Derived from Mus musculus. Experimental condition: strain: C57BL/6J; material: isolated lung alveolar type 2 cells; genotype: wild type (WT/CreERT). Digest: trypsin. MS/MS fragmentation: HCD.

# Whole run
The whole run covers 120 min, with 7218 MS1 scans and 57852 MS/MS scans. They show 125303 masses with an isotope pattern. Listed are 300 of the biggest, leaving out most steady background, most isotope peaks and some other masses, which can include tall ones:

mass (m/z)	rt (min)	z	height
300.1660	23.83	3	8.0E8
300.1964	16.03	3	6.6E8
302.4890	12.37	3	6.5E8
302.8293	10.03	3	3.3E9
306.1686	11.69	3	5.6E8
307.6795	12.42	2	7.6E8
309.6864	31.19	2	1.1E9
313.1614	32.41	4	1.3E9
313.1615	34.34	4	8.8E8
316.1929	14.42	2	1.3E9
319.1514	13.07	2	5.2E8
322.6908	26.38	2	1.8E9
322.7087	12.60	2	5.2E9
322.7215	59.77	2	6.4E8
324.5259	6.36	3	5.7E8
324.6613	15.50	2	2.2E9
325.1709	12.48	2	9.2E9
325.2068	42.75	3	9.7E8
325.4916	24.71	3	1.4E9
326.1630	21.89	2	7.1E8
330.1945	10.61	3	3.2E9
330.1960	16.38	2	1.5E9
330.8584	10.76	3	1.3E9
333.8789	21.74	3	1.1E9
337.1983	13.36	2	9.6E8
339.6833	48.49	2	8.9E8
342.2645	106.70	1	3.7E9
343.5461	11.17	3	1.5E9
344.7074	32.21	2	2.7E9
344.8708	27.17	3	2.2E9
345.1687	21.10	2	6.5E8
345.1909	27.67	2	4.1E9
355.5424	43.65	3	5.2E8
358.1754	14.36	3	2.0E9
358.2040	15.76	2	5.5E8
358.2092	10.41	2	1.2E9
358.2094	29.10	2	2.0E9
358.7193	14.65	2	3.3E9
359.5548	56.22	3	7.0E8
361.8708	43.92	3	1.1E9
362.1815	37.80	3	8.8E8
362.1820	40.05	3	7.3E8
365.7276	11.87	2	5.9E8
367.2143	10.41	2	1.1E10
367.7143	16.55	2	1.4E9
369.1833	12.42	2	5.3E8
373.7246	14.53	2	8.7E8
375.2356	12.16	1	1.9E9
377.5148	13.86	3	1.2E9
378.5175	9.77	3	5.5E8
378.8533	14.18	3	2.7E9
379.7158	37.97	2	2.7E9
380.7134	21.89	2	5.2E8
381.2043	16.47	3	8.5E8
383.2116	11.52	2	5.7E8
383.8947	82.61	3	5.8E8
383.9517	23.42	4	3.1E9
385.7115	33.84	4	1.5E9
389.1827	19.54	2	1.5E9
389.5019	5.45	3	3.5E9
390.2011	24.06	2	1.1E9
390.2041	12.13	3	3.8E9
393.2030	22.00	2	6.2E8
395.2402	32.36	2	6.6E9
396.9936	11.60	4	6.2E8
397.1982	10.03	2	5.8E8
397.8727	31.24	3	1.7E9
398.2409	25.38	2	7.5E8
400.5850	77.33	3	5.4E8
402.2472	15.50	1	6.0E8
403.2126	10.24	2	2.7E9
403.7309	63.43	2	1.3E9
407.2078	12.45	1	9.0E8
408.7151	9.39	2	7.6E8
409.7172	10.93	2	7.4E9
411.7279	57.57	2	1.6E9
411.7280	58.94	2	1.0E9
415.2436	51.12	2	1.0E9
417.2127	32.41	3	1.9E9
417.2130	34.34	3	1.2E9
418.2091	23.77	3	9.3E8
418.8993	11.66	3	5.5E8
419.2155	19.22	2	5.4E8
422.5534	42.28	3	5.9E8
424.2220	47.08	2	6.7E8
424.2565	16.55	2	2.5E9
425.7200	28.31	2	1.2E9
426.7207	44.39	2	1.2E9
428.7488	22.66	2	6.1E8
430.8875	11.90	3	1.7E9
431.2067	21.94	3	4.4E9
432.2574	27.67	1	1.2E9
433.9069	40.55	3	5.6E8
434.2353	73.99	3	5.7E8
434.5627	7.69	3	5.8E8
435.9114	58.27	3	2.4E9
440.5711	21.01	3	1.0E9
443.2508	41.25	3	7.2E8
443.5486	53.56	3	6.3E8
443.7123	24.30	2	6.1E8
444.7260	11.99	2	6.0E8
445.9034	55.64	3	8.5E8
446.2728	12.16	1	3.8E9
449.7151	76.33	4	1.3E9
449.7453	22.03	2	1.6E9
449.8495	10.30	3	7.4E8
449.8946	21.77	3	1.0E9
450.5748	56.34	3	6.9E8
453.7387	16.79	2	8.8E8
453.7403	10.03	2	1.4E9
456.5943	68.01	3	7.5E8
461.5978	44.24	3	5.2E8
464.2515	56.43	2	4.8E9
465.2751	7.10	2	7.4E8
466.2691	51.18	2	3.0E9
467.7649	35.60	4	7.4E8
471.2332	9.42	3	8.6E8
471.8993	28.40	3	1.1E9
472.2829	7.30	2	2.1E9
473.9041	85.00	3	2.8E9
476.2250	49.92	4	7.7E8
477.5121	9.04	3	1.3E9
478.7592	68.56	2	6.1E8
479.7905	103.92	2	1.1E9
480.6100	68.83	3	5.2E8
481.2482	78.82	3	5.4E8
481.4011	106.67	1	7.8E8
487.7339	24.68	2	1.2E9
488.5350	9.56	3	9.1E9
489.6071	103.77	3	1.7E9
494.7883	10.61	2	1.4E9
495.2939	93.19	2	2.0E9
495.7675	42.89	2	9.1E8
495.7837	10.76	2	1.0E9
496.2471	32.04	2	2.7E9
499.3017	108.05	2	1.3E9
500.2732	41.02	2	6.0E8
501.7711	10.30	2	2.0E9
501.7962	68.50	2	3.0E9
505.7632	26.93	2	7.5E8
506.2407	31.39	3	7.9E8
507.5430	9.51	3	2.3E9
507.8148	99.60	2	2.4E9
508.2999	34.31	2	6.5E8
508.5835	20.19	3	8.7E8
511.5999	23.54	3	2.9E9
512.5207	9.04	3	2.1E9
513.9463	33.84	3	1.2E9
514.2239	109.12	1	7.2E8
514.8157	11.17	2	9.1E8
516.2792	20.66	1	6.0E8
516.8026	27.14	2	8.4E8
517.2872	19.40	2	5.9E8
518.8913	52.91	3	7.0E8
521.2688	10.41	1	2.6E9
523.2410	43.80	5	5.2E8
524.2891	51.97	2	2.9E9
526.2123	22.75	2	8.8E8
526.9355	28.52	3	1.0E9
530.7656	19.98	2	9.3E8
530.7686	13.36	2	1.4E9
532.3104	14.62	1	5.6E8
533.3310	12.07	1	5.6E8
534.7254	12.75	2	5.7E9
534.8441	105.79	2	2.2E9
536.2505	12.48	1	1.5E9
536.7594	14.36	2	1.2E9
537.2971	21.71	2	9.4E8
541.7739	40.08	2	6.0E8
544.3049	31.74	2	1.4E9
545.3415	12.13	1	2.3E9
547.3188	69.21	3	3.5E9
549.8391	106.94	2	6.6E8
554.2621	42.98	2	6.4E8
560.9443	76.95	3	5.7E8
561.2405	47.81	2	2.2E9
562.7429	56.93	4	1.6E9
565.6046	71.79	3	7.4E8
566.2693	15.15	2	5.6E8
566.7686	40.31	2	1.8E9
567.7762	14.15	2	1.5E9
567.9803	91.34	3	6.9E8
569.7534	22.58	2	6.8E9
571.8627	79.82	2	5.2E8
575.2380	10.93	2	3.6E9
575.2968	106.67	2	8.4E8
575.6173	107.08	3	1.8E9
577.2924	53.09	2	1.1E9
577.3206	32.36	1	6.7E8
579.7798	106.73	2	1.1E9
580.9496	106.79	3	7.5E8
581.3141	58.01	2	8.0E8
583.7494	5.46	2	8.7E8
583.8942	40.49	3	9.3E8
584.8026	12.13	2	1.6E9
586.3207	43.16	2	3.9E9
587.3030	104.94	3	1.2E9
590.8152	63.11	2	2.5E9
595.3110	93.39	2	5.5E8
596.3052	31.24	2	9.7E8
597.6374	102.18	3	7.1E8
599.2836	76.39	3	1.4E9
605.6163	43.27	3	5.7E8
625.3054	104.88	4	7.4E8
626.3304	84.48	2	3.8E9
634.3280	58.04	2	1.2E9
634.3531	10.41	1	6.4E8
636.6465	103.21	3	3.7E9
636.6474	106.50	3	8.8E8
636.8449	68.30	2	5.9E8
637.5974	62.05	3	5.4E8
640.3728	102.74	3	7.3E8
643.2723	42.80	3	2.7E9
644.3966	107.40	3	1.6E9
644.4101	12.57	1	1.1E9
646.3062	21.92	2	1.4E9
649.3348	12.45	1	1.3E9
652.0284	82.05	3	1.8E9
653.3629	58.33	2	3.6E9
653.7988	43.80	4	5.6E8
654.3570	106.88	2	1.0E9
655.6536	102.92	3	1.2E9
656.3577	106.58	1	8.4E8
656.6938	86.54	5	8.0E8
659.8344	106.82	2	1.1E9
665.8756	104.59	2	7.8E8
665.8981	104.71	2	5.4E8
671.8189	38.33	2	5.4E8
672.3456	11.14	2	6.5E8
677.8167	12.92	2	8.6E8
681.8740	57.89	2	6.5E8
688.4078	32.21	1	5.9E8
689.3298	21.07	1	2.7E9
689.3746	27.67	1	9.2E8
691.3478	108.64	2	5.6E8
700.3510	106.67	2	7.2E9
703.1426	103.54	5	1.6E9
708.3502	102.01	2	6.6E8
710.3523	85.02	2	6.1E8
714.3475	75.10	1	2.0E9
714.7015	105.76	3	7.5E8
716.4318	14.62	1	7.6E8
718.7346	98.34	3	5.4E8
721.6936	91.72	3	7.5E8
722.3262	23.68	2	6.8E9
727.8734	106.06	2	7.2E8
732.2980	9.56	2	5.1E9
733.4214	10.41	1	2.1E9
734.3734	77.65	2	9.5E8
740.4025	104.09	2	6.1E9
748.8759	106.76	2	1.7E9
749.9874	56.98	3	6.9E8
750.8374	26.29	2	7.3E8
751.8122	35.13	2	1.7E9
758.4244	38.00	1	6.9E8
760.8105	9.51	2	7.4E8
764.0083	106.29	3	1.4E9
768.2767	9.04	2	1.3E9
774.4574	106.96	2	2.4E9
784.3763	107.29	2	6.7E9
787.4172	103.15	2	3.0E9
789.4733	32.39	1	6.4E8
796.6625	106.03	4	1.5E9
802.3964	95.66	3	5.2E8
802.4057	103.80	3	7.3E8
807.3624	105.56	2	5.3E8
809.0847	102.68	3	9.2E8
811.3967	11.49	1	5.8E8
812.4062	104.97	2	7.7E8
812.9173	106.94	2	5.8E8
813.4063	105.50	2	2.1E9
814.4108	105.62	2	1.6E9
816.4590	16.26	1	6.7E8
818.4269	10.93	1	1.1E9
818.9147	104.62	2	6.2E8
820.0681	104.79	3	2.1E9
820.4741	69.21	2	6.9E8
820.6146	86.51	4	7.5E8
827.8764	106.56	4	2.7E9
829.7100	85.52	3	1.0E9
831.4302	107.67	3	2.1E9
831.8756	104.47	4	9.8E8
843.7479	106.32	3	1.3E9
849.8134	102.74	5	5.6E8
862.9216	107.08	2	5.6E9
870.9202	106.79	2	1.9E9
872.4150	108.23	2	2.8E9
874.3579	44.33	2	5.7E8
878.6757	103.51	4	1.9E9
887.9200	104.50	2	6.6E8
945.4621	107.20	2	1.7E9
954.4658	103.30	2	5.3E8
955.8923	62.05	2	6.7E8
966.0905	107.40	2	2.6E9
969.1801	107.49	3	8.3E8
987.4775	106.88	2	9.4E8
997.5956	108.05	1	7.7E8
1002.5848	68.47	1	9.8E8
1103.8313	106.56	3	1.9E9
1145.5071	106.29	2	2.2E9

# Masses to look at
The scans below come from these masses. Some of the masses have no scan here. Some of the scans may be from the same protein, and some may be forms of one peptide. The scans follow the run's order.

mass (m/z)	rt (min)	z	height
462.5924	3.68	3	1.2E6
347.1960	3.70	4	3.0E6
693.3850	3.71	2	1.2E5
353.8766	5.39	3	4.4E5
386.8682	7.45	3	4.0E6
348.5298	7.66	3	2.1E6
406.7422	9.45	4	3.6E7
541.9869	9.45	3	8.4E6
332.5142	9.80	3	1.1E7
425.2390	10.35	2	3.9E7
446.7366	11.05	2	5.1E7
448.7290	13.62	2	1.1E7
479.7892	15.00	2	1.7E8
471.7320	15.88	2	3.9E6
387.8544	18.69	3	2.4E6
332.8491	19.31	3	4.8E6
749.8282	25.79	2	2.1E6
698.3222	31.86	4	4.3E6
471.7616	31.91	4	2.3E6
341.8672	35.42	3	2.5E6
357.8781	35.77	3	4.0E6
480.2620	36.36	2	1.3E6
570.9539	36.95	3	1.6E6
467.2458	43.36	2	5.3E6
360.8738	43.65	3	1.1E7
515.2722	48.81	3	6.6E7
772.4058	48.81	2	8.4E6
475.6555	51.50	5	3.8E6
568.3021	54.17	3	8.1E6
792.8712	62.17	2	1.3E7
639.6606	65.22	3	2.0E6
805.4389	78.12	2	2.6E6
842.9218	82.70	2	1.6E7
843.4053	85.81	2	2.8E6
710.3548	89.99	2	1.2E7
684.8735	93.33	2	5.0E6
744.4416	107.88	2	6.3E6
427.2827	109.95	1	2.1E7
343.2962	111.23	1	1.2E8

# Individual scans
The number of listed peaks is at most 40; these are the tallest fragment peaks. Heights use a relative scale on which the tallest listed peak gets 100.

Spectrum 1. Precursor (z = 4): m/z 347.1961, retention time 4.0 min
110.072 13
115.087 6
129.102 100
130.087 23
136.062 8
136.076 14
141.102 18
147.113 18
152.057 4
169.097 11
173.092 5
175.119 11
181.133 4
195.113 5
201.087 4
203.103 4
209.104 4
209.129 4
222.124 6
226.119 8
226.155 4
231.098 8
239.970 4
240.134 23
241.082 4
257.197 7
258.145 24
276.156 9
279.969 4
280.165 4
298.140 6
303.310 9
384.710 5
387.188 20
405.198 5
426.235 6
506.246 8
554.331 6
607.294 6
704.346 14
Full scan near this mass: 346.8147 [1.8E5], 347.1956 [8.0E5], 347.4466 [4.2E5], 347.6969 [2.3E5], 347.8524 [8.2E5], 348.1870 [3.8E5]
Top hit: KPAEKKPTTEEK
Match confidence: 99%
Alternative assignments: none
Fragment matches:
| m/z | ion |
|---|---|
| 129.10 | y1-H2O+ |
| 130.09 | y1-NH3+ |
| 147.11 | y1+ |
| 203.10 | y3++ |
| 209.13 | b2-NH3+ |
| 226.16 | b2+ |
| 258.15 | y2-H2O+ |
| 276.16 | y2+ |
| 280.17 | b3-NH3+ |
| 298.14 | PAE internal |
| 387.19 | y3-H2O+ |
| 405.20 | y3+ |
| 426.24 | b4+ |
| 506.25 | y4+ |
| 554.33 | b5+ |
| 607.29 | y5+ |
| 704.35 | y6+ |

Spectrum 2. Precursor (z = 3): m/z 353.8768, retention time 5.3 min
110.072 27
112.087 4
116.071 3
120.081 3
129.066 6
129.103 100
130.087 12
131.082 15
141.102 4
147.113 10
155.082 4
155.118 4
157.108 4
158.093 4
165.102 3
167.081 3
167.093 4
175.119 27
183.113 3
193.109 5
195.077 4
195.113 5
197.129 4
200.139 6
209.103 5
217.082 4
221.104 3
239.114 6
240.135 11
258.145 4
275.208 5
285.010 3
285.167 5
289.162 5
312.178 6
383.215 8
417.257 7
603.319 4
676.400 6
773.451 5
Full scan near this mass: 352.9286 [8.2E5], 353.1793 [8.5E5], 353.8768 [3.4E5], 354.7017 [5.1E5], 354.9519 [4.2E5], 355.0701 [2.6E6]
Top hit: SAKPSSNLKK
Match confidence: 65%
Alternative assignments: KSAPSTGGVKK 20%
Another sequence also explains some of the peaks.
Fragment matches for the first candidate:
| m/z | ion |
|---|---|
| 129.10 | y1-H2O+ |
| 130.09 | y1-NH3+ |
| 131.08 | a2+ |
| 147.11 | y1+ |
| 275.21 | y2+ |
| 676.40 | y6+ |
| 773.45 | y7+ |

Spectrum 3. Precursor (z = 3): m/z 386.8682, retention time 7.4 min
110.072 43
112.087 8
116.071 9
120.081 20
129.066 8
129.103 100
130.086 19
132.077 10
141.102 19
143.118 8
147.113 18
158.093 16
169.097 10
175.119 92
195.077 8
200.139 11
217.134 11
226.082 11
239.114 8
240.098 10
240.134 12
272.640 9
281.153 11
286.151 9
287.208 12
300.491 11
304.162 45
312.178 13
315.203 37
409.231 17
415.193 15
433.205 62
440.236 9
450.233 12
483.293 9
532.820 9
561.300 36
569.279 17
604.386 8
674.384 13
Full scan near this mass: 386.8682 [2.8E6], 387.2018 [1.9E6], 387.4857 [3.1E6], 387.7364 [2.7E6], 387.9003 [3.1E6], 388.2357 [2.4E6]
Top hit: NQQNIKEER
Match confidence: 99%
Alternative assignments: none
Fragment matches:
| m/z | ion |
|---|---|
| 112.09 | immonium R-NH3 |
| 158.09 | y1-NH3+ |
| 175.12 | y1+ |
| 226.08 | b2-NH3+ |
| 272.64 | y4-NH3++ |
| 281.15 | y4++ |
| 286.15 | y2-H2O+ |
| 304.16 | y2+ |
| 415.19 | y3-H2O+ |
| 433.21 | y3+ |
| 450.23 | y7-NH3++ |
| 561.30 | y4+ |
| 674.38 | y5+ |

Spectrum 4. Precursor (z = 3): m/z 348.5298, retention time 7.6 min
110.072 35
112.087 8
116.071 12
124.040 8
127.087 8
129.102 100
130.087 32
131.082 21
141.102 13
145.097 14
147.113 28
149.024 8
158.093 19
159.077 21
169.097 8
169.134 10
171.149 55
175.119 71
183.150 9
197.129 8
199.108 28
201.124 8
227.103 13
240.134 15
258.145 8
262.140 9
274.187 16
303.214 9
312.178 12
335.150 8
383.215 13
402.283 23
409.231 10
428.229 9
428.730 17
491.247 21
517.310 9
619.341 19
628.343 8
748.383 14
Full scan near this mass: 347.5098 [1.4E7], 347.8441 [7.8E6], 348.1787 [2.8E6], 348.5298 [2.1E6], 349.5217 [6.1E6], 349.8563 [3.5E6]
Top hit: VVPEKGTADK
Match confidence: 99%
Alternative assignments: none
Fragment matches:
| m/z | ion |
|---|---|
| 129.10 | y1-H2O+ |
| 130.09 | y1-NH3+ |
| 147.11 | y1+ |
| 171.15 | a2+ |
| 262.14 | y2+ |
| 383.22 | b8-NH3++ |
| 491.25 | y5+ |
| 619.34 | y6+ |
| 748.38 | y7+ |

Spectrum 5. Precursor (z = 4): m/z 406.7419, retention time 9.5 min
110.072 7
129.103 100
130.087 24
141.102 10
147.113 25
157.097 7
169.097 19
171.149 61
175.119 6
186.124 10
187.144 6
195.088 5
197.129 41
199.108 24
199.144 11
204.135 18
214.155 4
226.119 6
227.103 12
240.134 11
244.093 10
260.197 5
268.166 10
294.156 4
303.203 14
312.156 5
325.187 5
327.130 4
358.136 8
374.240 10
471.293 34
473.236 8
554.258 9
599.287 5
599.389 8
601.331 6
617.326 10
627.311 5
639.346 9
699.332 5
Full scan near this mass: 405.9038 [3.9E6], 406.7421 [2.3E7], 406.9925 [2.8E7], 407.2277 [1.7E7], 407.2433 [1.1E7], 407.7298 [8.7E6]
Top hit: VVPEKGTADKKPAVGK
Match confidence: 90%
Alternative assignments: none
Fragment matches:
| m/z | ion |
|---|---|
| 129.10 | y1-H2O+ |
| 130.09 | y1-NH3+ |
| 147.11 | y1+ |
| 171.15 | a2+ |
| 186.12 | y2-H2O+ |
| 199.14 | b2+ |
| 204.14 | y2+ |
| 268.17 | b5-H2O++ |
| 303.20 | y3+ |
| 325.19 | PAVG internal |
| 374.24 | y4+ |
| 471.29 | y5+ |
| 599.39 | y6+ |

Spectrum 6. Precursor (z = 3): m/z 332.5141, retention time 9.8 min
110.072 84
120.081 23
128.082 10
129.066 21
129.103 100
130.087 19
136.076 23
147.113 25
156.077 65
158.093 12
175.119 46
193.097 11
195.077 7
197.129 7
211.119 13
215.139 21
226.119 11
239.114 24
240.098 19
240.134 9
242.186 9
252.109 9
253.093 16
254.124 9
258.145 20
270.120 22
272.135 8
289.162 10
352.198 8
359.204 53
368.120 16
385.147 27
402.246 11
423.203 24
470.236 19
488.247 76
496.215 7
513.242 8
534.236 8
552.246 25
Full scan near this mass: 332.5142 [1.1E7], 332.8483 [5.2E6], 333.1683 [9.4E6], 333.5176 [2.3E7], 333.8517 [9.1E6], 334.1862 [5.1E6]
Top hit: IQQLKN(+0.98)NH
Match confidence: 95%
Alternative assignments: none
Fragment matches:
| m/z | ion |
|---|---|
| 110.07 | immonium H |
| 156.08 | y1+ |
| 252.11 | y2-H2O+ |
| 253.09 | y2-NH3+ |
| 270.12 | y2+ |
| 352.20 | b3-H2O+ |
| 368.12 | y3-NH3+ |
| 385.15 | y3+ |
| 496.22 | y4-NH3+ |
| 513.24 | y4+ |

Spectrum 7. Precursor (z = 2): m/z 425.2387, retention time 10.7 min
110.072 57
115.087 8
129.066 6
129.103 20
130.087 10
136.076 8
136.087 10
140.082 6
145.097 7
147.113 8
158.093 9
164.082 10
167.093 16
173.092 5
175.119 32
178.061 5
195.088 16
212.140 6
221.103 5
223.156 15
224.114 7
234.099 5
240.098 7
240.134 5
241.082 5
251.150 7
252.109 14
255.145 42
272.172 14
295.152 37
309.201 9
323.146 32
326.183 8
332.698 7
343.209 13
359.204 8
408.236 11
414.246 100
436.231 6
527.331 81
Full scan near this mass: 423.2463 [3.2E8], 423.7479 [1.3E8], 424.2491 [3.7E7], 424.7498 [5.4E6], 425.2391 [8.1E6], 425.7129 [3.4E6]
Top hit: AGGHIAAPR
Match confidence: 99%
Alternative assignments: none
Fragment matches:
| m/z | ion |
|---|---|
| 110.07 | immonium H |
| 129.07 | b2+ |
| 158.09 | a3+ |
| 167.09 | GH-CO internal |
| 175.12 | y1+ |
| 195.09 | GH internal |
| 223.16 | HI-CO internal |
| 240.13 | AAP internal |
| 251.15 | HI internal |
| 252.11 | GGH internal |
| 255.15 | y2-NH3+ |
| 272.17 | y2+ |
| 295.15 | a4+ |
| 323.15 | b4+ |
| 326.18 | y3-NH3+ |
| 332.70 | y6++ |
| 343.21 | y3+ |
| 408.24 | a5+ |
| 414.25 | y4+ |
| 436.23 | b5+ |
| 527.33 | y5+ |

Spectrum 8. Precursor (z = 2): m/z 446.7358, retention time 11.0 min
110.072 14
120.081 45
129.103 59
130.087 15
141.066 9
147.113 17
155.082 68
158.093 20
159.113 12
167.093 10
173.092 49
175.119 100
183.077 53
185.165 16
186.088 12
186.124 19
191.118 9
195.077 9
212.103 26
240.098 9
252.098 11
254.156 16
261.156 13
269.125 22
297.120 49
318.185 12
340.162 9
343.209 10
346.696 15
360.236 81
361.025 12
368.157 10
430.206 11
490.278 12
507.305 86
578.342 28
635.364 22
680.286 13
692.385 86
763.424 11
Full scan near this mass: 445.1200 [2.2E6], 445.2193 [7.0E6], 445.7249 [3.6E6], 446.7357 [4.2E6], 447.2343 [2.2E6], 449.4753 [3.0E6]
Top hit: EAGGAFGKR
Match confidence: 99%
Alternative assignments: none
Fragment matches:
| m/z | ion |
|---|---|
| 120.08 | immonium F |
| 158.09 | y1-NH3+ |
| 173.09 | a2+ |
| 175.12 | y1+ |
| 183.08 | b2-H2O+ |
| 186.09 | AGG internal |
| 186.12 | GK internal |
| 240.10 | b3-H2O+ |
| 254.16 | y4++ |
| 297.12 | b4-H2O+ |
| 318.19 | y6++ |
| 343.21 | y3-NH3+ |
| 346.70 | y7++ |
| 360.24 | y3+ |
| 368.16 | b5-H2O+ |
| 490.28 | y4-NH3+ |
| 507.31 | y4+ |
| 578.34 | y5+ |
| 635.36 | y6+ |
| 692.39 | y7+ |
| 763.42 | y8+ |

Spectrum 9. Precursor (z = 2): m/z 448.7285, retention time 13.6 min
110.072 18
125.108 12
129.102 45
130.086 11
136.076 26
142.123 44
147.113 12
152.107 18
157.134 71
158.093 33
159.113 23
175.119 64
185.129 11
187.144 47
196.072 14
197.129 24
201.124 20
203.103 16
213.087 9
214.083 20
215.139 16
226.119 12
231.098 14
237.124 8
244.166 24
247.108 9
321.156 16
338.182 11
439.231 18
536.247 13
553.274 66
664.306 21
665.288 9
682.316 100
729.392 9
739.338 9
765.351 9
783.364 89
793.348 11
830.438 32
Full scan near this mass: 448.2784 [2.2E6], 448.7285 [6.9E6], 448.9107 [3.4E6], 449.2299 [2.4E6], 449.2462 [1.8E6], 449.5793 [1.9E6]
Top hit: LTENTYR
Match confidence: 99%
Alternative assignments: none
Fragment matches:
| m/z | ion |
|---|---|
| 136.08 | immonium Y |
| 158.09 | y1-NH3+ |
| 175.12 | y1+ |
| 187.14 | a2+ |
| 197.13 | b2-H2O+ |
| 203.10 | TE-CO internal |
| 213.09 | TE-H2O internal |
| 215.14 | b2+ |
| 231.10 | TE internal |
| 321.16 | y2-NH3+ |
| 338.18 | y2+ |
| 439.23 | y3+ |
| 536.25 | y4-NH3+ |
| 553.27 | y4+ |
| 664.31 | y5-H2O+ |
| 665.29 | y5-NH3+ |
| 682.32 | y5+ |
| 765.35 | y6-H2O+ |
| 783.36 | y6+ |

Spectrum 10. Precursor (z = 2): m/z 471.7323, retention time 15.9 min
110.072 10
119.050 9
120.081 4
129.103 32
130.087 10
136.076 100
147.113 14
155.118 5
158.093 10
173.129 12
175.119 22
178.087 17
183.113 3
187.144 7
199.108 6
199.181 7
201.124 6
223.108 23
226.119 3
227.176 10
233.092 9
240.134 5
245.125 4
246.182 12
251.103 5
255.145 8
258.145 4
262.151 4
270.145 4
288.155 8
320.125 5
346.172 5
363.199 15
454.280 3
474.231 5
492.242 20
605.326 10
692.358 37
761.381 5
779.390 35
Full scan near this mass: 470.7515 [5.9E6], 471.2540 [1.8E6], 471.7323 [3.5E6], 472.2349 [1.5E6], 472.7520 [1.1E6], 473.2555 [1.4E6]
Top hit: YSSLETSR
Match confidence: 99%
Alternative assignments: none
Fragment matches:
| m/z | ion |
|---|---|
| 136.08 | immonium Y |
| 158.09 | y1-NH3+ |
| 173.13 | SL-CO internal |
| 175.12 | y1+ |
| 183.11 | SL-H2O internal |
| 201.12 | SL internal |
| 223.11 | a2+ |
| 233.09 | b2-H2O+ |
| 245.13 | y2-NH3+ |
| 251.10 | b2+ |
| 262.15 | y2+ |
| 270.15 | SSL-H2O internal |
| 288.16 | SSL internal |
| 320.13 | b3-H2O+ |
| 346.17 | y3-NH3+ |
| 363.20 | y3+ |
| 474.23 | y4-H2O+ |
| 492.24 | y4+ |
| 605.33 | y5+ |
| 692.36 | y6+ |
| 761.38 | y7-H2O+ |
| 779.39 | y7+ |

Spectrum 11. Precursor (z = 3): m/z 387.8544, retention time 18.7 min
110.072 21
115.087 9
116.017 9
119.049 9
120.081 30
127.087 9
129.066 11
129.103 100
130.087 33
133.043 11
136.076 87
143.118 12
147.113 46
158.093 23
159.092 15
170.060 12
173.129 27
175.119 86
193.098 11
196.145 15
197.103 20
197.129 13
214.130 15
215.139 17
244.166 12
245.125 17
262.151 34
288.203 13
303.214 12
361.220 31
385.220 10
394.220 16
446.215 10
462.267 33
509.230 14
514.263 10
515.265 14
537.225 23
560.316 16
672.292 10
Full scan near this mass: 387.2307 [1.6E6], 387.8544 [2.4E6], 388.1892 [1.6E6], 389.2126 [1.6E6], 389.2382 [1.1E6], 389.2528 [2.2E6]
Top hit: GRYC(+57.02)YTVSR
Match confidence: 99%
Alternative assignments: none
Fragment matches:
| m/z | ion |
|---|---|
| 133.04 | immonium C(cam) |
| 136.08 | immonium Y |
| 158.09 | y1-NH3+ |
| 175.12 | y1+ |
| 197.10 | b2-NH3+ |
| 214.13 | b2+ |
| 245.13 | y2-NH3+ |
| 262.15 | y2+ |
| 361.22 | y3+ |
| 462.27 | y4+ |
| 509.23 | a4+ |
| 537.23 | b4+ |

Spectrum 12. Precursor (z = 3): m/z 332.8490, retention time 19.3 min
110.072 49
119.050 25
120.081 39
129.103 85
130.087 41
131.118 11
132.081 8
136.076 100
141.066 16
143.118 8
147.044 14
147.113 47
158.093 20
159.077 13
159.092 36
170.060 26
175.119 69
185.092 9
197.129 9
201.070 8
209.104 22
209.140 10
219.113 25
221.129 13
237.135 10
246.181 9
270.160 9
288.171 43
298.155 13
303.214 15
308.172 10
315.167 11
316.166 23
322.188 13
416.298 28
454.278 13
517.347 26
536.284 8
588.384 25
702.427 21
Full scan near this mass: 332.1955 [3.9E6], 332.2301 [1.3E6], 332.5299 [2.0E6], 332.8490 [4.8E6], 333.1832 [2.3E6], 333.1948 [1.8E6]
Top hit: YMNATLKR
Match confidence: 99%
Alternative assignments: none
Fragment matches:
| m/z | ion |
|---|---|
| 136.08 | immonium Y |
| 158.09 | y1-NH3+ |
| 175.12 | y1+ |
| 303.21 | y2+ |
| 416.30 | y3+ |
| 517.35 | y4+ |
| 588.38 | y5+ |
| 702.43 | y6+ |

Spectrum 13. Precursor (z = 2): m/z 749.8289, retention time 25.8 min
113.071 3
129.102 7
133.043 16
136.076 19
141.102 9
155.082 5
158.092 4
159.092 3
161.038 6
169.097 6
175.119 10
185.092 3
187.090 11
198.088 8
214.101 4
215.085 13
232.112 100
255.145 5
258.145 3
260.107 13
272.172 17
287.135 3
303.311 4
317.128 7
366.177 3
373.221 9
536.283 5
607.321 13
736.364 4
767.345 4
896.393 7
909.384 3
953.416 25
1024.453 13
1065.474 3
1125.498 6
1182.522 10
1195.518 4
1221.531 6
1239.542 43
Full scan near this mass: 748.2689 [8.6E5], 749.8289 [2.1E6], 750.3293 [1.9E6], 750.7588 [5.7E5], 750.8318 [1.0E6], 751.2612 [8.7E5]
Top hit: C(+57.02)VGGTAGC(+57.02)EAYTPR
Match confidence: 99%
Alternative assignments: none
Fragment matches:
| m/z | ion |
|---|---|
| 133.04 | a1+ |
| 136.08 | immonium Y |
| 158.09 | y1-NH3+ |
| 175.12 | y1+ |
| 232.11 | a2+ |
| 255.15 | y2-NH3+ |
| 260.11 | b2+ |
| 272.17 | y2+ |
| 287.14 | GGTA internal |
| 317.13 | b3+ |
| 373.22 | y3+ |
| 536.28 | y4+ |
| 607.32 | y5+ |
| 736.36 | y6+ |
| 896.39 | y7+ |
| 953.42 | y8+ |
| 1024.45 | y9+ |
| 1125.50 | y10+ |
| 1182.52 | y11+ |
| 1221.53 | y12-H2O+ |
| 1239.54 | y12+ |

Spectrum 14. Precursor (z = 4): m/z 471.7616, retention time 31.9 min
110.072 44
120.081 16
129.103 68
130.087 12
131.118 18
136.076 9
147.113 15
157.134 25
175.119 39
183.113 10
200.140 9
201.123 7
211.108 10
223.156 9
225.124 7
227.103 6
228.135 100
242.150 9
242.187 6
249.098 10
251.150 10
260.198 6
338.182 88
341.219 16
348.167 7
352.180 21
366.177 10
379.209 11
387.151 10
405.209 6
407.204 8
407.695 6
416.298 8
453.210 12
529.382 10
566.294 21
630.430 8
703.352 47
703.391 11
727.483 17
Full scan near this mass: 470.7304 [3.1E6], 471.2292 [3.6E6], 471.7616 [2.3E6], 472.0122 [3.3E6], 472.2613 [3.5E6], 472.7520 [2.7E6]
Top hit: ALQEQGGKTEDPTLLKR
Match confidence: 90%
Alternative assignments: none
Fragment matches:
| m/z | ion |
|---|---|
| 157.13 | a2+ |
| 175.12 | y1+ |
| 200.14 | y3-NH3++ |
| 416.30 | y3+ |
| 529.38 | y4+ |
| 630.43 | y5+ |
| 727.48 | y6+ |

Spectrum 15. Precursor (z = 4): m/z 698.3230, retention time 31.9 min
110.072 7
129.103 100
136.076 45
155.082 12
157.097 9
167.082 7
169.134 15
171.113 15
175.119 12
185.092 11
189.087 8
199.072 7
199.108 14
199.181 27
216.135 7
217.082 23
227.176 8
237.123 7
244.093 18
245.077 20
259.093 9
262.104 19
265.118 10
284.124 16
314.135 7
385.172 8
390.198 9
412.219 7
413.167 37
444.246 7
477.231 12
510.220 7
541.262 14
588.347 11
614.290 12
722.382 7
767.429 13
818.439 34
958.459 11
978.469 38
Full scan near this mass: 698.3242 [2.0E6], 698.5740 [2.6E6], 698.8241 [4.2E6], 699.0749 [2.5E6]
Top hit: LLKPGEEPSEYTDEEDTKDHSKQD
Match confidence: 90%
Alternative assignments: none
Fragment matches:
| m/z | ion |
|---|---|
| 110.07 | immonium H |
| 136.08 | immonium Y |
| 169.13 | b3-H2O++ |
| 199.18 | a2+ |
| 227.18 | b2+ |
| 244.09 | y2-H2O+ |
| 245.08 | y2-NH3+ |
| 262.10 | y2+ |
| 284.12 | PGE internal |
| 314.14 | EPS internal |
| 390.20 | y3+ |
| 412.22 | KPGE internal |
| 413.17 | PGEE internal |
| 477.23 | y4+ |
| 510.22 | PGEEP internal |
| 614.29 | y5+ |
| 767.43 | b7+ |
| 958.46 | y8+ |

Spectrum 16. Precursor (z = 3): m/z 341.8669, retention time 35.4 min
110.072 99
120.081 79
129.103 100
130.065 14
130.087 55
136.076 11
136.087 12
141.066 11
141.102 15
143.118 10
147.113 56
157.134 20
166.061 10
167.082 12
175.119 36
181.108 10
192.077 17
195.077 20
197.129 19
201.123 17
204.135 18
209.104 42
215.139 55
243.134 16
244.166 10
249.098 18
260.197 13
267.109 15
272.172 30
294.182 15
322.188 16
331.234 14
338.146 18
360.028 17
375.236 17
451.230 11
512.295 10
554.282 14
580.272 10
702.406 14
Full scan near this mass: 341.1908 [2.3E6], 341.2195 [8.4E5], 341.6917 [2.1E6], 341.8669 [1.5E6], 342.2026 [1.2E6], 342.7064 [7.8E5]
Top hit: LAHEIEALK
Match confidence: 99%
Alternative assignments: none
Fragment matches:
| m/z | ion |
|---|---|
| 110.07 | immonium H |
| 129.10 | y1-H2O+ |
| 130.09 | y1-NH3+ |
| 147.11 | y1+ |
| 157.13 | a2+ |
| 260.20 | y2+ |
| 322.19 | b3+ |
| 331.23 | y3+ |
| 338.15 | AHE internal |
| 451.23 | b4+ |
| 512.30 | p++ |
| 702.41 | y6+ |

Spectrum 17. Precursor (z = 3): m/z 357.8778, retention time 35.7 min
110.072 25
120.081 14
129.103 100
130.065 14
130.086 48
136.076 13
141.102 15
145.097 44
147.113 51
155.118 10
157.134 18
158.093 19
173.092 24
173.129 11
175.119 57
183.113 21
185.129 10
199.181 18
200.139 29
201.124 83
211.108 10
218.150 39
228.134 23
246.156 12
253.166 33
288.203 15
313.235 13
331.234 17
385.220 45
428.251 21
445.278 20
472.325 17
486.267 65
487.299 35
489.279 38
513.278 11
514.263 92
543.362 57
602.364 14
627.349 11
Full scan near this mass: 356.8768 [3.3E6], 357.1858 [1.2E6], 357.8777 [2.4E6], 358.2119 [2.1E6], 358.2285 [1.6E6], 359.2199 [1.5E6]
Top hit: LRDEINLAK
Match confidence: 99%
Alternative assignments: none
Fragment matches:
| m/z | ion |
|---|---|
| 129.10 | y1-H2O+ |
| 130.09 | y1-NH3+ |
| 147.11 | y1+ |
| 200.14 | y2-H2O+ |
| 201.12 | y2-NH3+ |
| 218.15 | y2+ |
| 253.17 | b2-NH3+ |
| 331.23 | y3+ |
| 385.22 | b3+ |
| 428.25 | y4-NH3+ |
| 445.28 | y4+ |
| 486.27 | a4+ |
| 514.26 | b4+ |
| 627.35 | b5+ |

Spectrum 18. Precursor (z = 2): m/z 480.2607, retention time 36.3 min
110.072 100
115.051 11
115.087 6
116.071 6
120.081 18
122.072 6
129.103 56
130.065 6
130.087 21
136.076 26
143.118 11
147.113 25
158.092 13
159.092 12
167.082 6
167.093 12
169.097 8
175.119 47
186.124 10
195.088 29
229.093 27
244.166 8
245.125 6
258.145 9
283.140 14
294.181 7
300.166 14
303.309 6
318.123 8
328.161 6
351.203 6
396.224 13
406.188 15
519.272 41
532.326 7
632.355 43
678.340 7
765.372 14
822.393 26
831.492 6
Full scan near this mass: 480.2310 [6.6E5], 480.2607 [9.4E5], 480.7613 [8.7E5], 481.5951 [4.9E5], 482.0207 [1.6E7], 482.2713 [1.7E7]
Top hit: GGNVILAC(+57.02)R
Match confidence: 99%
Alternative assignments: none
Fragment matches:
| m/z | ion |
|---|---|
| 115.05 | b2+ |
| 158.09 | y1-NH3+ |
| 175.12 | y1+ |
| 229.09 | b3+ |
| 300.17 | a4+ |
| 318.12 | y2-NH3+ |
| 328.16 | b4+ |
| 406.19 | y3+ |
| 519.27 | y4+ |
| 632.36 | y5+ |

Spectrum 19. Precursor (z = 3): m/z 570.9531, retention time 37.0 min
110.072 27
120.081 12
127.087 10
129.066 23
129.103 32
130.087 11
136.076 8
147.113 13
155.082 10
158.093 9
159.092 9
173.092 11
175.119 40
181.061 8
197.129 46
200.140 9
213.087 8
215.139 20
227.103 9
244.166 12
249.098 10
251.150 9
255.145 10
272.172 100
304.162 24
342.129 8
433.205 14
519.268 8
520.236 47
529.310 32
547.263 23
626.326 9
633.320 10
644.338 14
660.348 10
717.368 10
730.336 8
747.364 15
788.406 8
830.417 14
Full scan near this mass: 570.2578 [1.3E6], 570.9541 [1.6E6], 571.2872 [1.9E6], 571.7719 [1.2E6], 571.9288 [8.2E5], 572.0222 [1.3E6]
Top hit: EAVQHLGASANLSEER
Match confidence: 90%
Alternative assignments: none
Fragment matches:
| m/z | ion |
|---|---|
| 110.07 | immonium H |
| 158.09 | y1-NH3+ |
| 173.09 | a2+ |
| 175.12 | y1+ |
| 304.16 | y2+ |
| 433.21 | y3+ |
| 520.24 | y4+ |
| 547.26 | b5-H2O+ |
| 633.32 | y5+ |
| 660.35 | b6-H2O+ |
| 717.37 | b7-H2O+ |
| 730.34 | y6-NH3+ |
| 747.36 | y6+ |
| 788.41 | b8-H2O+ |

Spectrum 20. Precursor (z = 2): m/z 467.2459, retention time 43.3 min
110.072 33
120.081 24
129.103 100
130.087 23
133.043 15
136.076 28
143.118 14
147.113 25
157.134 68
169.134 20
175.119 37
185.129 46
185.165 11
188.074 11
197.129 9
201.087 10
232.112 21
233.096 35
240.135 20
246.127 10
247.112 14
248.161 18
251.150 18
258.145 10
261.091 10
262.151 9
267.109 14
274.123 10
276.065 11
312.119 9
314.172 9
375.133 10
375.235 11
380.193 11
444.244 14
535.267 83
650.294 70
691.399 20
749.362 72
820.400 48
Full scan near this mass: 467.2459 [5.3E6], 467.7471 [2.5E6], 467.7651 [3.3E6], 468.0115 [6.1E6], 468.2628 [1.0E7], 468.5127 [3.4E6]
Top hit: LAVDC(+57.02)LSR
Match confidence: 99%
Alternative assignments: none
Fragment matches:
| m/z | ion |
|---|---|
| 133.04 | immonium C(cam) |
| 157.13 | a2+ |
| 175.12 | y1+ |
| 185.13 | b2+ |
| 246.13 | C(+57.02)L-CO internal |
| 262.15 | y2+ |
| 274.12 | C(+57.02)L internal |
| 276.07 | DC(+57.02) internal |
| 375.13 | VDC(+57.02) internal |
| 375.24 | y3+ |
| 535.27 | y4+ |
| 650.29 | y5+ |
| 749.36 | y6+ |
| 820.40 | y7+ |

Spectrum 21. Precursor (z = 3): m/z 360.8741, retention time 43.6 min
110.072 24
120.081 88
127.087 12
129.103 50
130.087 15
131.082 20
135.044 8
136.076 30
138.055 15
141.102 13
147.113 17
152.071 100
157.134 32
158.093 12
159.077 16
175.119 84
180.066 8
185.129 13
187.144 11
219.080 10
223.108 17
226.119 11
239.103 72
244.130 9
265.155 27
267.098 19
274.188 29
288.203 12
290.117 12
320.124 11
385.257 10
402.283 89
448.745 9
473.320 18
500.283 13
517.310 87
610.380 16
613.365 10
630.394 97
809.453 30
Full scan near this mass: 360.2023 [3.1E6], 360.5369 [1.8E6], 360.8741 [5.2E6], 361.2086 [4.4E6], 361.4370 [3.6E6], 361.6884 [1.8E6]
Top hit: LAHEIE(+57.02)ALK
Match confidence: 35%
Alternative assignments: VTNKGLASYK 10%
Another sequence also explains some of the peaks.
Fragment matches for the first candidate:
| m/z | ion |
|---|---|
| 110.07 | immonium H |
| 129.10 | y1-H2O+ |
| 130.09 | y1-NH3+ |
| 147.11 | y1+ |
| 157.13 | a2+ |
| 185.13 | b2+ |
| 226.12 | b4++ |
| 448.75 | y7++ |

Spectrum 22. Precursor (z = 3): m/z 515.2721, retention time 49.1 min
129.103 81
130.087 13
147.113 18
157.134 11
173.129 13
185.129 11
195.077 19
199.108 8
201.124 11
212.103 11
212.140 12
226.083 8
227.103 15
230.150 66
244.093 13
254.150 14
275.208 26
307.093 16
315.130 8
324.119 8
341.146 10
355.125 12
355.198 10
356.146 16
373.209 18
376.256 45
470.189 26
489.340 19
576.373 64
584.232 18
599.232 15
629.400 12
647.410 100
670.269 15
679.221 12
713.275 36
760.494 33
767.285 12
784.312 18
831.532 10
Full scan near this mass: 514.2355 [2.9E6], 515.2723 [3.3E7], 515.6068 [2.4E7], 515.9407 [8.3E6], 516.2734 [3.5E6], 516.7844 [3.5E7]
Top hit: NPEENEAIASITKK
Match confidence: 95%
Alternative assignments: PNEENEAIASITKK 5%
Two adjacent residues could be the other way round.
Fragment matches for the first candidate:
| m/z | ion |
|---|---|
| 129.10 | y1-H2O+ |
| 130.09 | y1-NH3+ |
| 147.11 | y1+ |
| 157.13 | AI-CO internal |
| 173.13 | SI-CO internal |
| 185.13 | AI internal |
| 195.08 | b2-NH3+ |
| 199.11 | PE-CO internal |
| 201.12 | SI internal |
| 212.10 | b2+ |
| 212.14 | TK-H2O internal |
| 226.08 | EN-H2O internal |
| 227.10 | PE internal |
| 230.15 | TK internal |
| 244.09 | EN internal |
| 275.21 | y2+ |
| 315.13 | NEA internal |
| 324.12 | b3-NH3+ |
| 341.15 | b3+ |
| 356.15 | PEE internal |
| 373.21 | ASIT internal |
| 376.26 | y3+ |
| 470.19 | b4+ |
| 489.34 | y4+ |
| 576.37 | y5+ |
| 584.23 | b5+ |
| 599.23 | PEENE internal |
| 629.40 | y6-H2O+ |
| 647.41 | y6+ |
| 670.27 | PEENEA internal |
| 713.28 | b6+ |
| 760.49 | y7+ |
| 767.29 | b7-NH3+ |
| 784.31 | b7+ |
| 831.53 | y8+ |

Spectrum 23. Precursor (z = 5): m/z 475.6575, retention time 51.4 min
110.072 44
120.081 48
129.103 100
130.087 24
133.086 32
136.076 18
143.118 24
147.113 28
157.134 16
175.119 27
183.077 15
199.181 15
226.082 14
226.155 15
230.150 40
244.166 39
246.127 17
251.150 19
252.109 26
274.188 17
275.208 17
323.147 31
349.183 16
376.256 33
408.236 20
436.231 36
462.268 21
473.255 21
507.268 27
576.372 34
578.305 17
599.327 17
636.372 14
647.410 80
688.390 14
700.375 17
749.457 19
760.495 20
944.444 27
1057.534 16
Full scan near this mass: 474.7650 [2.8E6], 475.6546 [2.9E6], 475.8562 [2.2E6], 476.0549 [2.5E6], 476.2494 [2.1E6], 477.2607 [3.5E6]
Compared with scan 22, this peptide measures about 830.46 Da heavier. The peaks in common include that scan's y1+, y2+, y3+, y5+, y6+ and y7+.
Top hit: AGGHIAAPRNPEENEAIASITKK
Match confidence: 99%
Alternative assignments: none
Fragment matches:
| m/z | ion |
|---|---|
| 110.07 | immonium H |
| 129.10 | y1-H2O+ |
| 130.09 | y1-NH3+ |
| 147.11 | y1+ |
| 252.11 | GGH internal |
| 275.21 | y2+ |
| 323.15 | b4+ |
| 376.26 | y3+ |
| 408.24 | a5+ |
| 436.23 | b5+ |
| 473.26 | b10++ |
| 507.27 | b6+ |
| 576.37 | y5+ |
| 578.31 | b7+ |
| 647.41 | y6+ |
| 760.50 | y7+ |

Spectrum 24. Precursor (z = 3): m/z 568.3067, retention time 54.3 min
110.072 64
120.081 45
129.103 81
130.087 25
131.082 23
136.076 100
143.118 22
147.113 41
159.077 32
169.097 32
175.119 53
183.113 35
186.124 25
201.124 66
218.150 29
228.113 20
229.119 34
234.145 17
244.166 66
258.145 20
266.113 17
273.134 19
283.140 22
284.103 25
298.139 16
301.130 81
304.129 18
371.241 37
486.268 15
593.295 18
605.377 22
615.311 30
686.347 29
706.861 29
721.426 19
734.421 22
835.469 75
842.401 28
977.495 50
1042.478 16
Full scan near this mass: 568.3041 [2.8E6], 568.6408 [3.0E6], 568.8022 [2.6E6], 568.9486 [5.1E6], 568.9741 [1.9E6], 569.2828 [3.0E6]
Top hit: unidentified

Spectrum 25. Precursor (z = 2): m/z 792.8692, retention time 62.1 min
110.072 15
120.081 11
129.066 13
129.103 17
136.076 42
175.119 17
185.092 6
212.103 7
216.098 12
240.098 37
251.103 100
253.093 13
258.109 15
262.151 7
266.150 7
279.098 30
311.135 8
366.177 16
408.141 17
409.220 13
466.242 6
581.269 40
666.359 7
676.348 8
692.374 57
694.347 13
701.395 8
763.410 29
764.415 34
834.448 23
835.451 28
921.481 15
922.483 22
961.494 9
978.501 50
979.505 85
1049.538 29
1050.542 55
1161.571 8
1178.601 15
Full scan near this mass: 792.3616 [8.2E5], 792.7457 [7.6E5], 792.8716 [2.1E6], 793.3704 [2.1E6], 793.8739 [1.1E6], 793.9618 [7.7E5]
Top hit: DYEQAGSAAPSVFSR
Match confidence: 99%
Alternative assignments: none
Fragment matches:
| m/z | ion |
|---|---|
| 120.08 | immonium F |
| 129.07 | AG internal |
| 136.08 | immonium Y |
| 175.12 | y1+ |
| 185.09 | PS internal |
| 216.10 | AGS internal |
| 240.10 | EQ-H2O internal |
| 251.10 | a2+ |
| 258.11 | EQ internal |
| 262.15 | y2+ |
| 279.10 | b2+ |
| 408.14 | b3+ |
| 409.22 | y3+ |
| 692.37 | y6+ |
| 763.41 | y7+ |
| 834.45 | y8+ |
| 921.48 | y9+ |
| 978.50 | y10+ |
| 1049.54 | y11+ |

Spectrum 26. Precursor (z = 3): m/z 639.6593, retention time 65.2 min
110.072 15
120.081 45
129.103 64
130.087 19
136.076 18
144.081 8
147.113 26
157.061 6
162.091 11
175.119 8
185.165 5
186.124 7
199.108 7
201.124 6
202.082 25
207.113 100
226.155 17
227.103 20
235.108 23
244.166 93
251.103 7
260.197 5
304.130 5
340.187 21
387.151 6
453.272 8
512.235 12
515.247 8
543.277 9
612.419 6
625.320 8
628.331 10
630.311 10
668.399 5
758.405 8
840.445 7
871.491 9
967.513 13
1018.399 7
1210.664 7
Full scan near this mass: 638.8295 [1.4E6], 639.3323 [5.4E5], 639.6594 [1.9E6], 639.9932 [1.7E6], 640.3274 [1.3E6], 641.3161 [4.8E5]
Top hit: SFSNVGDPEIIKSPSDPK
Match confidence: 90%
Alternative assignments: none
Fragment matches:
| m/z | ion |
|---|---|
| 120.08 | immonium F |
| 129.10 | y1-H2O+ |
| 130.09 | y1-NH3+ |
| 147.11 | y1+ |
| 199.11 | PE-CO internal |
| 202.08 | SN internal |
| 207.11 | a2+ |
| 226.16 | y2-H2O+ |
| 227.10 | PE internal |
| 235.11 | b2+ |
| 244.17 | y2+ |
| 304.13 | b3-H2O+ |
| 340.19 | PEI internal |
| 387.15 | SPSD internal |
| 453.27 | PEII internal |
| 543.28 | y5+ |
| 630.31 | y6+ |
| 668.40 | PEIIKS internal |
| 758.41 | y7+ |
| 871.49 | y8+ |
| 1210.66 | y11+ |

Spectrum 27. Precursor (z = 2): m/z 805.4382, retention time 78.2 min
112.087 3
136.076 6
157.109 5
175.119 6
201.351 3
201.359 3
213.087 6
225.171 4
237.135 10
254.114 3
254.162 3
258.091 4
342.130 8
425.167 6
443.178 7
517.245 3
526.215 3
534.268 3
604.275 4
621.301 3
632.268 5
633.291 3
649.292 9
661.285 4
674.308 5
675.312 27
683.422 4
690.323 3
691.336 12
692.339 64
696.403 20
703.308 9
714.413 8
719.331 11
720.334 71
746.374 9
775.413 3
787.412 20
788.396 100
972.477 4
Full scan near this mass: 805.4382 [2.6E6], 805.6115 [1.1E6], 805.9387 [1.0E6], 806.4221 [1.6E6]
Top hit: (+42.01)-TQEEAGRLPQVLAR
Match confidence: 60%
Alternative assignments: none
Fragment matches:
| m/z | ion |
|---|---|
| 112.09 | immonium R-NH3 |
| 157.11 | y1-H2O+ |
| 175.12 | y1+ |
| 254.11 | b2-H2O+ |
| 683.42 | y6+ |

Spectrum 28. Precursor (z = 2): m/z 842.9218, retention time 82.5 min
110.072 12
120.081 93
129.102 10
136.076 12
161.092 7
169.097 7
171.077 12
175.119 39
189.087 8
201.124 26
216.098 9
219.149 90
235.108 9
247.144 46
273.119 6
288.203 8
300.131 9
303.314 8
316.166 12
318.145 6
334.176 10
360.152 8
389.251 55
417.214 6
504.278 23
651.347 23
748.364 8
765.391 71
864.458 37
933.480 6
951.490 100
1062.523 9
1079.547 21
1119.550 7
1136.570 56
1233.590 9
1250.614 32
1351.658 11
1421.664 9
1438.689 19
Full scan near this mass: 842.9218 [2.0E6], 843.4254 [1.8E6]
Top hit: VFSTNGQSVNFDTIR
Match confidence: 99%
Alternative assignments: none
Fragment matches:
| m/z | ion |
|---|---|
| 120.08 | immonium F |
| 161.09 | ST-CO internal |
| 171.08 | ST-H2O internal |
| 175.12 | y1+ |
| 189.09 | ST internal |
| 216.10 | TN internal |
| 219.15 | a2+ |
| 235.11 | FS internal |
| 247.14 | b2+ |
| 273.12 | TNG internal |
| 288.20 | y2+ |
| 300.13 | NGQ internal |
| 316.17 | b3-H2O+ |
| 334.18 | b3+ |
| 360.15 | STNG internal |
| 389.25 | y3+ |
| 417.21 | b4-H2O+ |
| 504.28 | y4+ |
| 651.35 | y5+ |
| 748.36 | y6-NH3+ |
| 765.39 | y6+ |
| 864.46 | y7+ |
| 933.48 | y8-H2O+ |
| 951.49 | y8+ |
| 1062.52 | y9-NH3+ |
| 1079.55 | y9+ |
| 1119.55 | y10-NH3+ |
| 1136.57 | y10+ |
| 1233.59 | y11-NH3+ |
| 1250.61 | y11+ |
| 1351.66 | y12+ |
| 1421.66 | y13-NH3+ |
| 1438.69 | y13+ |

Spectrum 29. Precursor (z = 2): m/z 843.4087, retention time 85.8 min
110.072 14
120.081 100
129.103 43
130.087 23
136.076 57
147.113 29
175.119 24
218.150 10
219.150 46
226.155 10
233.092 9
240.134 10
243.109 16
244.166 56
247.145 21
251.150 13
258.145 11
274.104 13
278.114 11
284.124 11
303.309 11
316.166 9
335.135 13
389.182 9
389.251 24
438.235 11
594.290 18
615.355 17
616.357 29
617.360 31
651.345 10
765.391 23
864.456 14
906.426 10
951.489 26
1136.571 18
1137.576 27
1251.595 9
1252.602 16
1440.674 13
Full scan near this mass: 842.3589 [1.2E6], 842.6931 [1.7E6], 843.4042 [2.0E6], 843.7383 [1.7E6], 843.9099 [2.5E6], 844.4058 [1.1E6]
Against scan 28, the neutral mass is about 0.97 Da heavier. Recurring here: scan 28's b2+, y1+, y3+, y5+, y6+, y7+, y8+ and y10+. Shifted by that mass: scan 28's y11+ to 1251.60.
Top hit: VFSTN(+0.98)GQSVNFDTIR
Match confidence: 99%
Alternative assignments: none
Fragment matches:
| m/z | ion |
|---|---|
| 120.08 | immonium F |
| 175.12 | y1+ |
| 219.15 | a2+ |
| 247.15 | b2+ |
| 274.10 | TN(+0.98)G internal |
| 316.17 | b3-H2O+ |
| 389.25 | y3+ |
| 651.35 | y5+ |
| 765.39 | y6+ |
| 864.46 | y7+ |
| 951.49 | y8+ |
| 1136.57 | y10+ |
| 1251.60 | y11+ |

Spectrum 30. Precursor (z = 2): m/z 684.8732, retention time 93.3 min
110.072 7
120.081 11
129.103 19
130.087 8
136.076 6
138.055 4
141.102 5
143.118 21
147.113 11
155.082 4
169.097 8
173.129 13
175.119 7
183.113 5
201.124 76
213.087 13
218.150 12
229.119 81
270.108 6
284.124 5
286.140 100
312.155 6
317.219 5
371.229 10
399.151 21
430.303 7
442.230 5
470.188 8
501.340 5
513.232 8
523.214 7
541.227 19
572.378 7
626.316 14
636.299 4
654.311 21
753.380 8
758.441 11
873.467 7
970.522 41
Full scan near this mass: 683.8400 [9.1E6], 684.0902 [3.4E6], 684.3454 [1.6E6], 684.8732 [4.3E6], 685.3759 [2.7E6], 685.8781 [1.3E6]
Top hit: DLGIPDGEAALVAK
Match confidence: 99%
Alternative assignments: none
Fragment matches:
| m/z | ion |
|---|---|
| 129.10 | y1-H2O+ |
| 130.09 | y1-NH3+ |
| 147.11 | y1+ |
| 201.12 | a2+ |
| 213.09 | PD internal |
| 218.15 | y2+ |
| 229.12 | b2+ |
| 270.11 | PDG internal |
| 286.14 | b3+ |
| 317.22 | y3+ |
| 399.15 | PDGE internal |
| 430.30 | y4+ |
| 470.19 | PDGEA internal |
| 501.34 | y5+ |
| 541.23 | PDGEAA internal |
| 572.38 | y6+ |
| 758.44 | y8+ |
| 873.47 | y9+ |
| 970.52 | y10+ |

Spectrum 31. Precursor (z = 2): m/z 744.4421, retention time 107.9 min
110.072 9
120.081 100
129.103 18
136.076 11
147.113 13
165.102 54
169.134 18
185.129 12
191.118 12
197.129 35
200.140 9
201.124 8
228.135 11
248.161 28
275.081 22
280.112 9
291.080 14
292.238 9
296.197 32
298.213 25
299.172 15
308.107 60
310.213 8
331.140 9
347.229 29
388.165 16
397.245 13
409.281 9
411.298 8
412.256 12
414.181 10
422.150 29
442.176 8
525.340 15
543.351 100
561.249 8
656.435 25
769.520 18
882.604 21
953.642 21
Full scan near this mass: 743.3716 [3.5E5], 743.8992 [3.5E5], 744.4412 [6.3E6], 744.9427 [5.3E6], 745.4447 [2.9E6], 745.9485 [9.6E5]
Top hit: FC(+57.02)NLALLLPVVTK
Match confidence: 99%
Alternative assignments: none
Fragment matches:
| m/z | ion |
|---|---|
| 120.08 | immonium F |
| 129.10 | y1-H2O+ |
| 147.11 | y1+ |
| 169.13 | PV-CO internal |
| 185.13 | LA internal |
| 197.13 | PV internal |
| 200.14 | NL-CO internal |
| 201.12 | VT internal |
| 228.14 | NL internal |
| 248.16 | y2+ |
| 275.08 | C(+57.02)N internal |
| 280.11 | a2+ |
| 296.20 | PVV internal |
| 298.21 | LAL internal |
| 299.17 | NLA internal |
| 308.11 | b2+ |
| 310.21 | LPV internal |
| 347.23 | y3+ |
| 388.17 | C(+57.02)NL internal |
| 397.25 | PVVT internal |
| 409.28 | LPVV internal |
| 411.30 | LALL internal |
| 412.26 | NLAL internal |
| 422.15 | b3+ |
| 525.34 | y5-H2O+ |
| 543.35 | y5+ |
| 656.44 | y6+ |
| 769.52 | y7+ |
| 882.60 | y8+ |
| 953.64 | y9+ |

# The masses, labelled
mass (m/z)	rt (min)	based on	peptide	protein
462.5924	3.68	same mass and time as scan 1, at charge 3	KPAEKKPTTEEK	Rpl4
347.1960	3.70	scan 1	KPAEKKPTTEEK	Rpl4
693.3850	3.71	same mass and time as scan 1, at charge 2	KPAEKKPTTEEK	Rpl4
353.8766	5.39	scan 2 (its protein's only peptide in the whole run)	SAKPSSNLKK (uncertain)	Cfap97, if the peptide is right (rests on one peptide)
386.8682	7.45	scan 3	NQQNIKEER	Cgnl1
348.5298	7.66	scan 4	VVPEKGTADK	Rpl4
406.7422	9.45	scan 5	VVPEKGTADKKPAVGK	Rpl4
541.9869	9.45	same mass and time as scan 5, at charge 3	VVPEKGTADKKPAVGK	Rpl4
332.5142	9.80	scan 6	IQQLKN(+0.98)NH	Atp5if1
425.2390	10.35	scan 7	AGGHIAAPR	Sftpa1
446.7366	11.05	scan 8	EAGGAFGKR	Atp5if1
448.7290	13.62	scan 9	LTENTYR	Baiap2l1
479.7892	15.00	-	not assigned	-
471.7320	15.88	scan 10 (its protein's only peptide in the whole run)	YSSLETSR	Pggt1b (rests on one peptide)
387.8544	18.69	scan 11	GRYC(+57.02)YTVSR	Rmdn2
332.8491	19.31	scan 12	YMNATLKR	Baiap2l1
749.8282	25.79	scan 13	C(+57.02)VGGTAGC(+57.02)EAYTPR	Saraf
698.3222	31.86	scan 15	LLKPGEEPSEYTDEEDTKDHSKQD	Pgrmc2
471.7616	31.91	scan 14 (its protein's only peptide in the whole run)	ALQEQGGKTEDPTLLKR	Hook2 (rests on one peptide)
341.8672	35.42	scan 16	LAHEIEALK	Nrdc
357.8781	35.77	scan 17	LRDEINLAK	Stim1
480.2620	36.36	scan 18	GGNVILAC(+57.02)R	Rdh13
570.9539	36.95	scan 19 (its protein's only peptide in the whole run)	EAVQHLGASANLSEER	Commd5 (rests on one peptide)
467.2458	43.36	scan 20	LAVDC(+57.02)LSR	Mettl27
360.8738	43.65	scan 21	LAHEIE(+57.02)ALK (only a guess)	Nrdc, if the peptide is right
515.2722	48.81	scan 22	NPEENEAIASITKK	Sftpa1
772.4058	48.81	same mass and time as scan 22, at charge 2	NPEENEAIASITKK	Sftpa1
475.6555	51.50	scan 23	AGGHIAAPRNPEENEAIASITKK	Sftpa1
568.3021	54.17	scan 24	not assigned	-
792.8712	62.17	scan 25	DYEQAGSAAPSVFSR	Mustn1
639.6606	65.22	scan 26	SFSNVGDPEIIKSPSDPK	Nrdc
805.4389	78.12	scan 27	(+42.01)-TQEEAGRLPQVLAR (uncertain)	Mettl27, if the peptide is right
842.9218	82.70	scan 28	VFSTNGQSVNFDTIR	Sftpa1
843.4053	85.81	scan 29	VFSTN(+0.98)GQSVNFDTIR	Sftpa1
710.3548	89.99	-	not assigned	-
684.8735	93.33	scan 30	DLGIPDGEAALVAK	Kank2
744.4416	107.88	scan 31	FC(+57.02)NLALLLPVVTK	Rmdn2
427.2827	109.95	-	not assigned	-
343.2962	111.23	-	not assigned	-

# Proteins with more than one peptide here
- Scans 1, 4 and 5: 3 peptides of Large ribosomal subunit protein uL4 (Rpl4, Q9D8E6). These scans cover residues 368-383 and 404-415 of its 419 residues.
- Scans 6 and 8: 2 peptides of ATPase inhibitor, mitochondrial (Atp5if1, O35143). These scans cover residues 42-50 and 99-106 of its 106 residues.
- Scans 7, 22, 23, 28 and 29: 4 peptides of Pulmonary surfactant-associated protein A (Sftpa1, P35242). These scans cover residues 138-152 and 158-180 of its 248 residues.
- Scans 9 and 12: 2 peptides of BAR/IMD domain-containing adapter protein 2-like 1 (Baiap2l1, Q9DBJ3). These scans cover residues 11-17 and 114-121 of its 514 residues.
- Scans 11 and 31: 2 peptides of Regulator of microtubule dynamics protein 2 (Rmdn2, Q8BSE0). These scans cover residues 310-318 and 380-392 of its 410 residues.
- Scans 16 and 26: 2 peptides of Nardilysin (Nrdc, Q8BHG1). These scans cover residues 91-108 and 1064-1072 of its 1161 residues. Scan 21 may belong here too.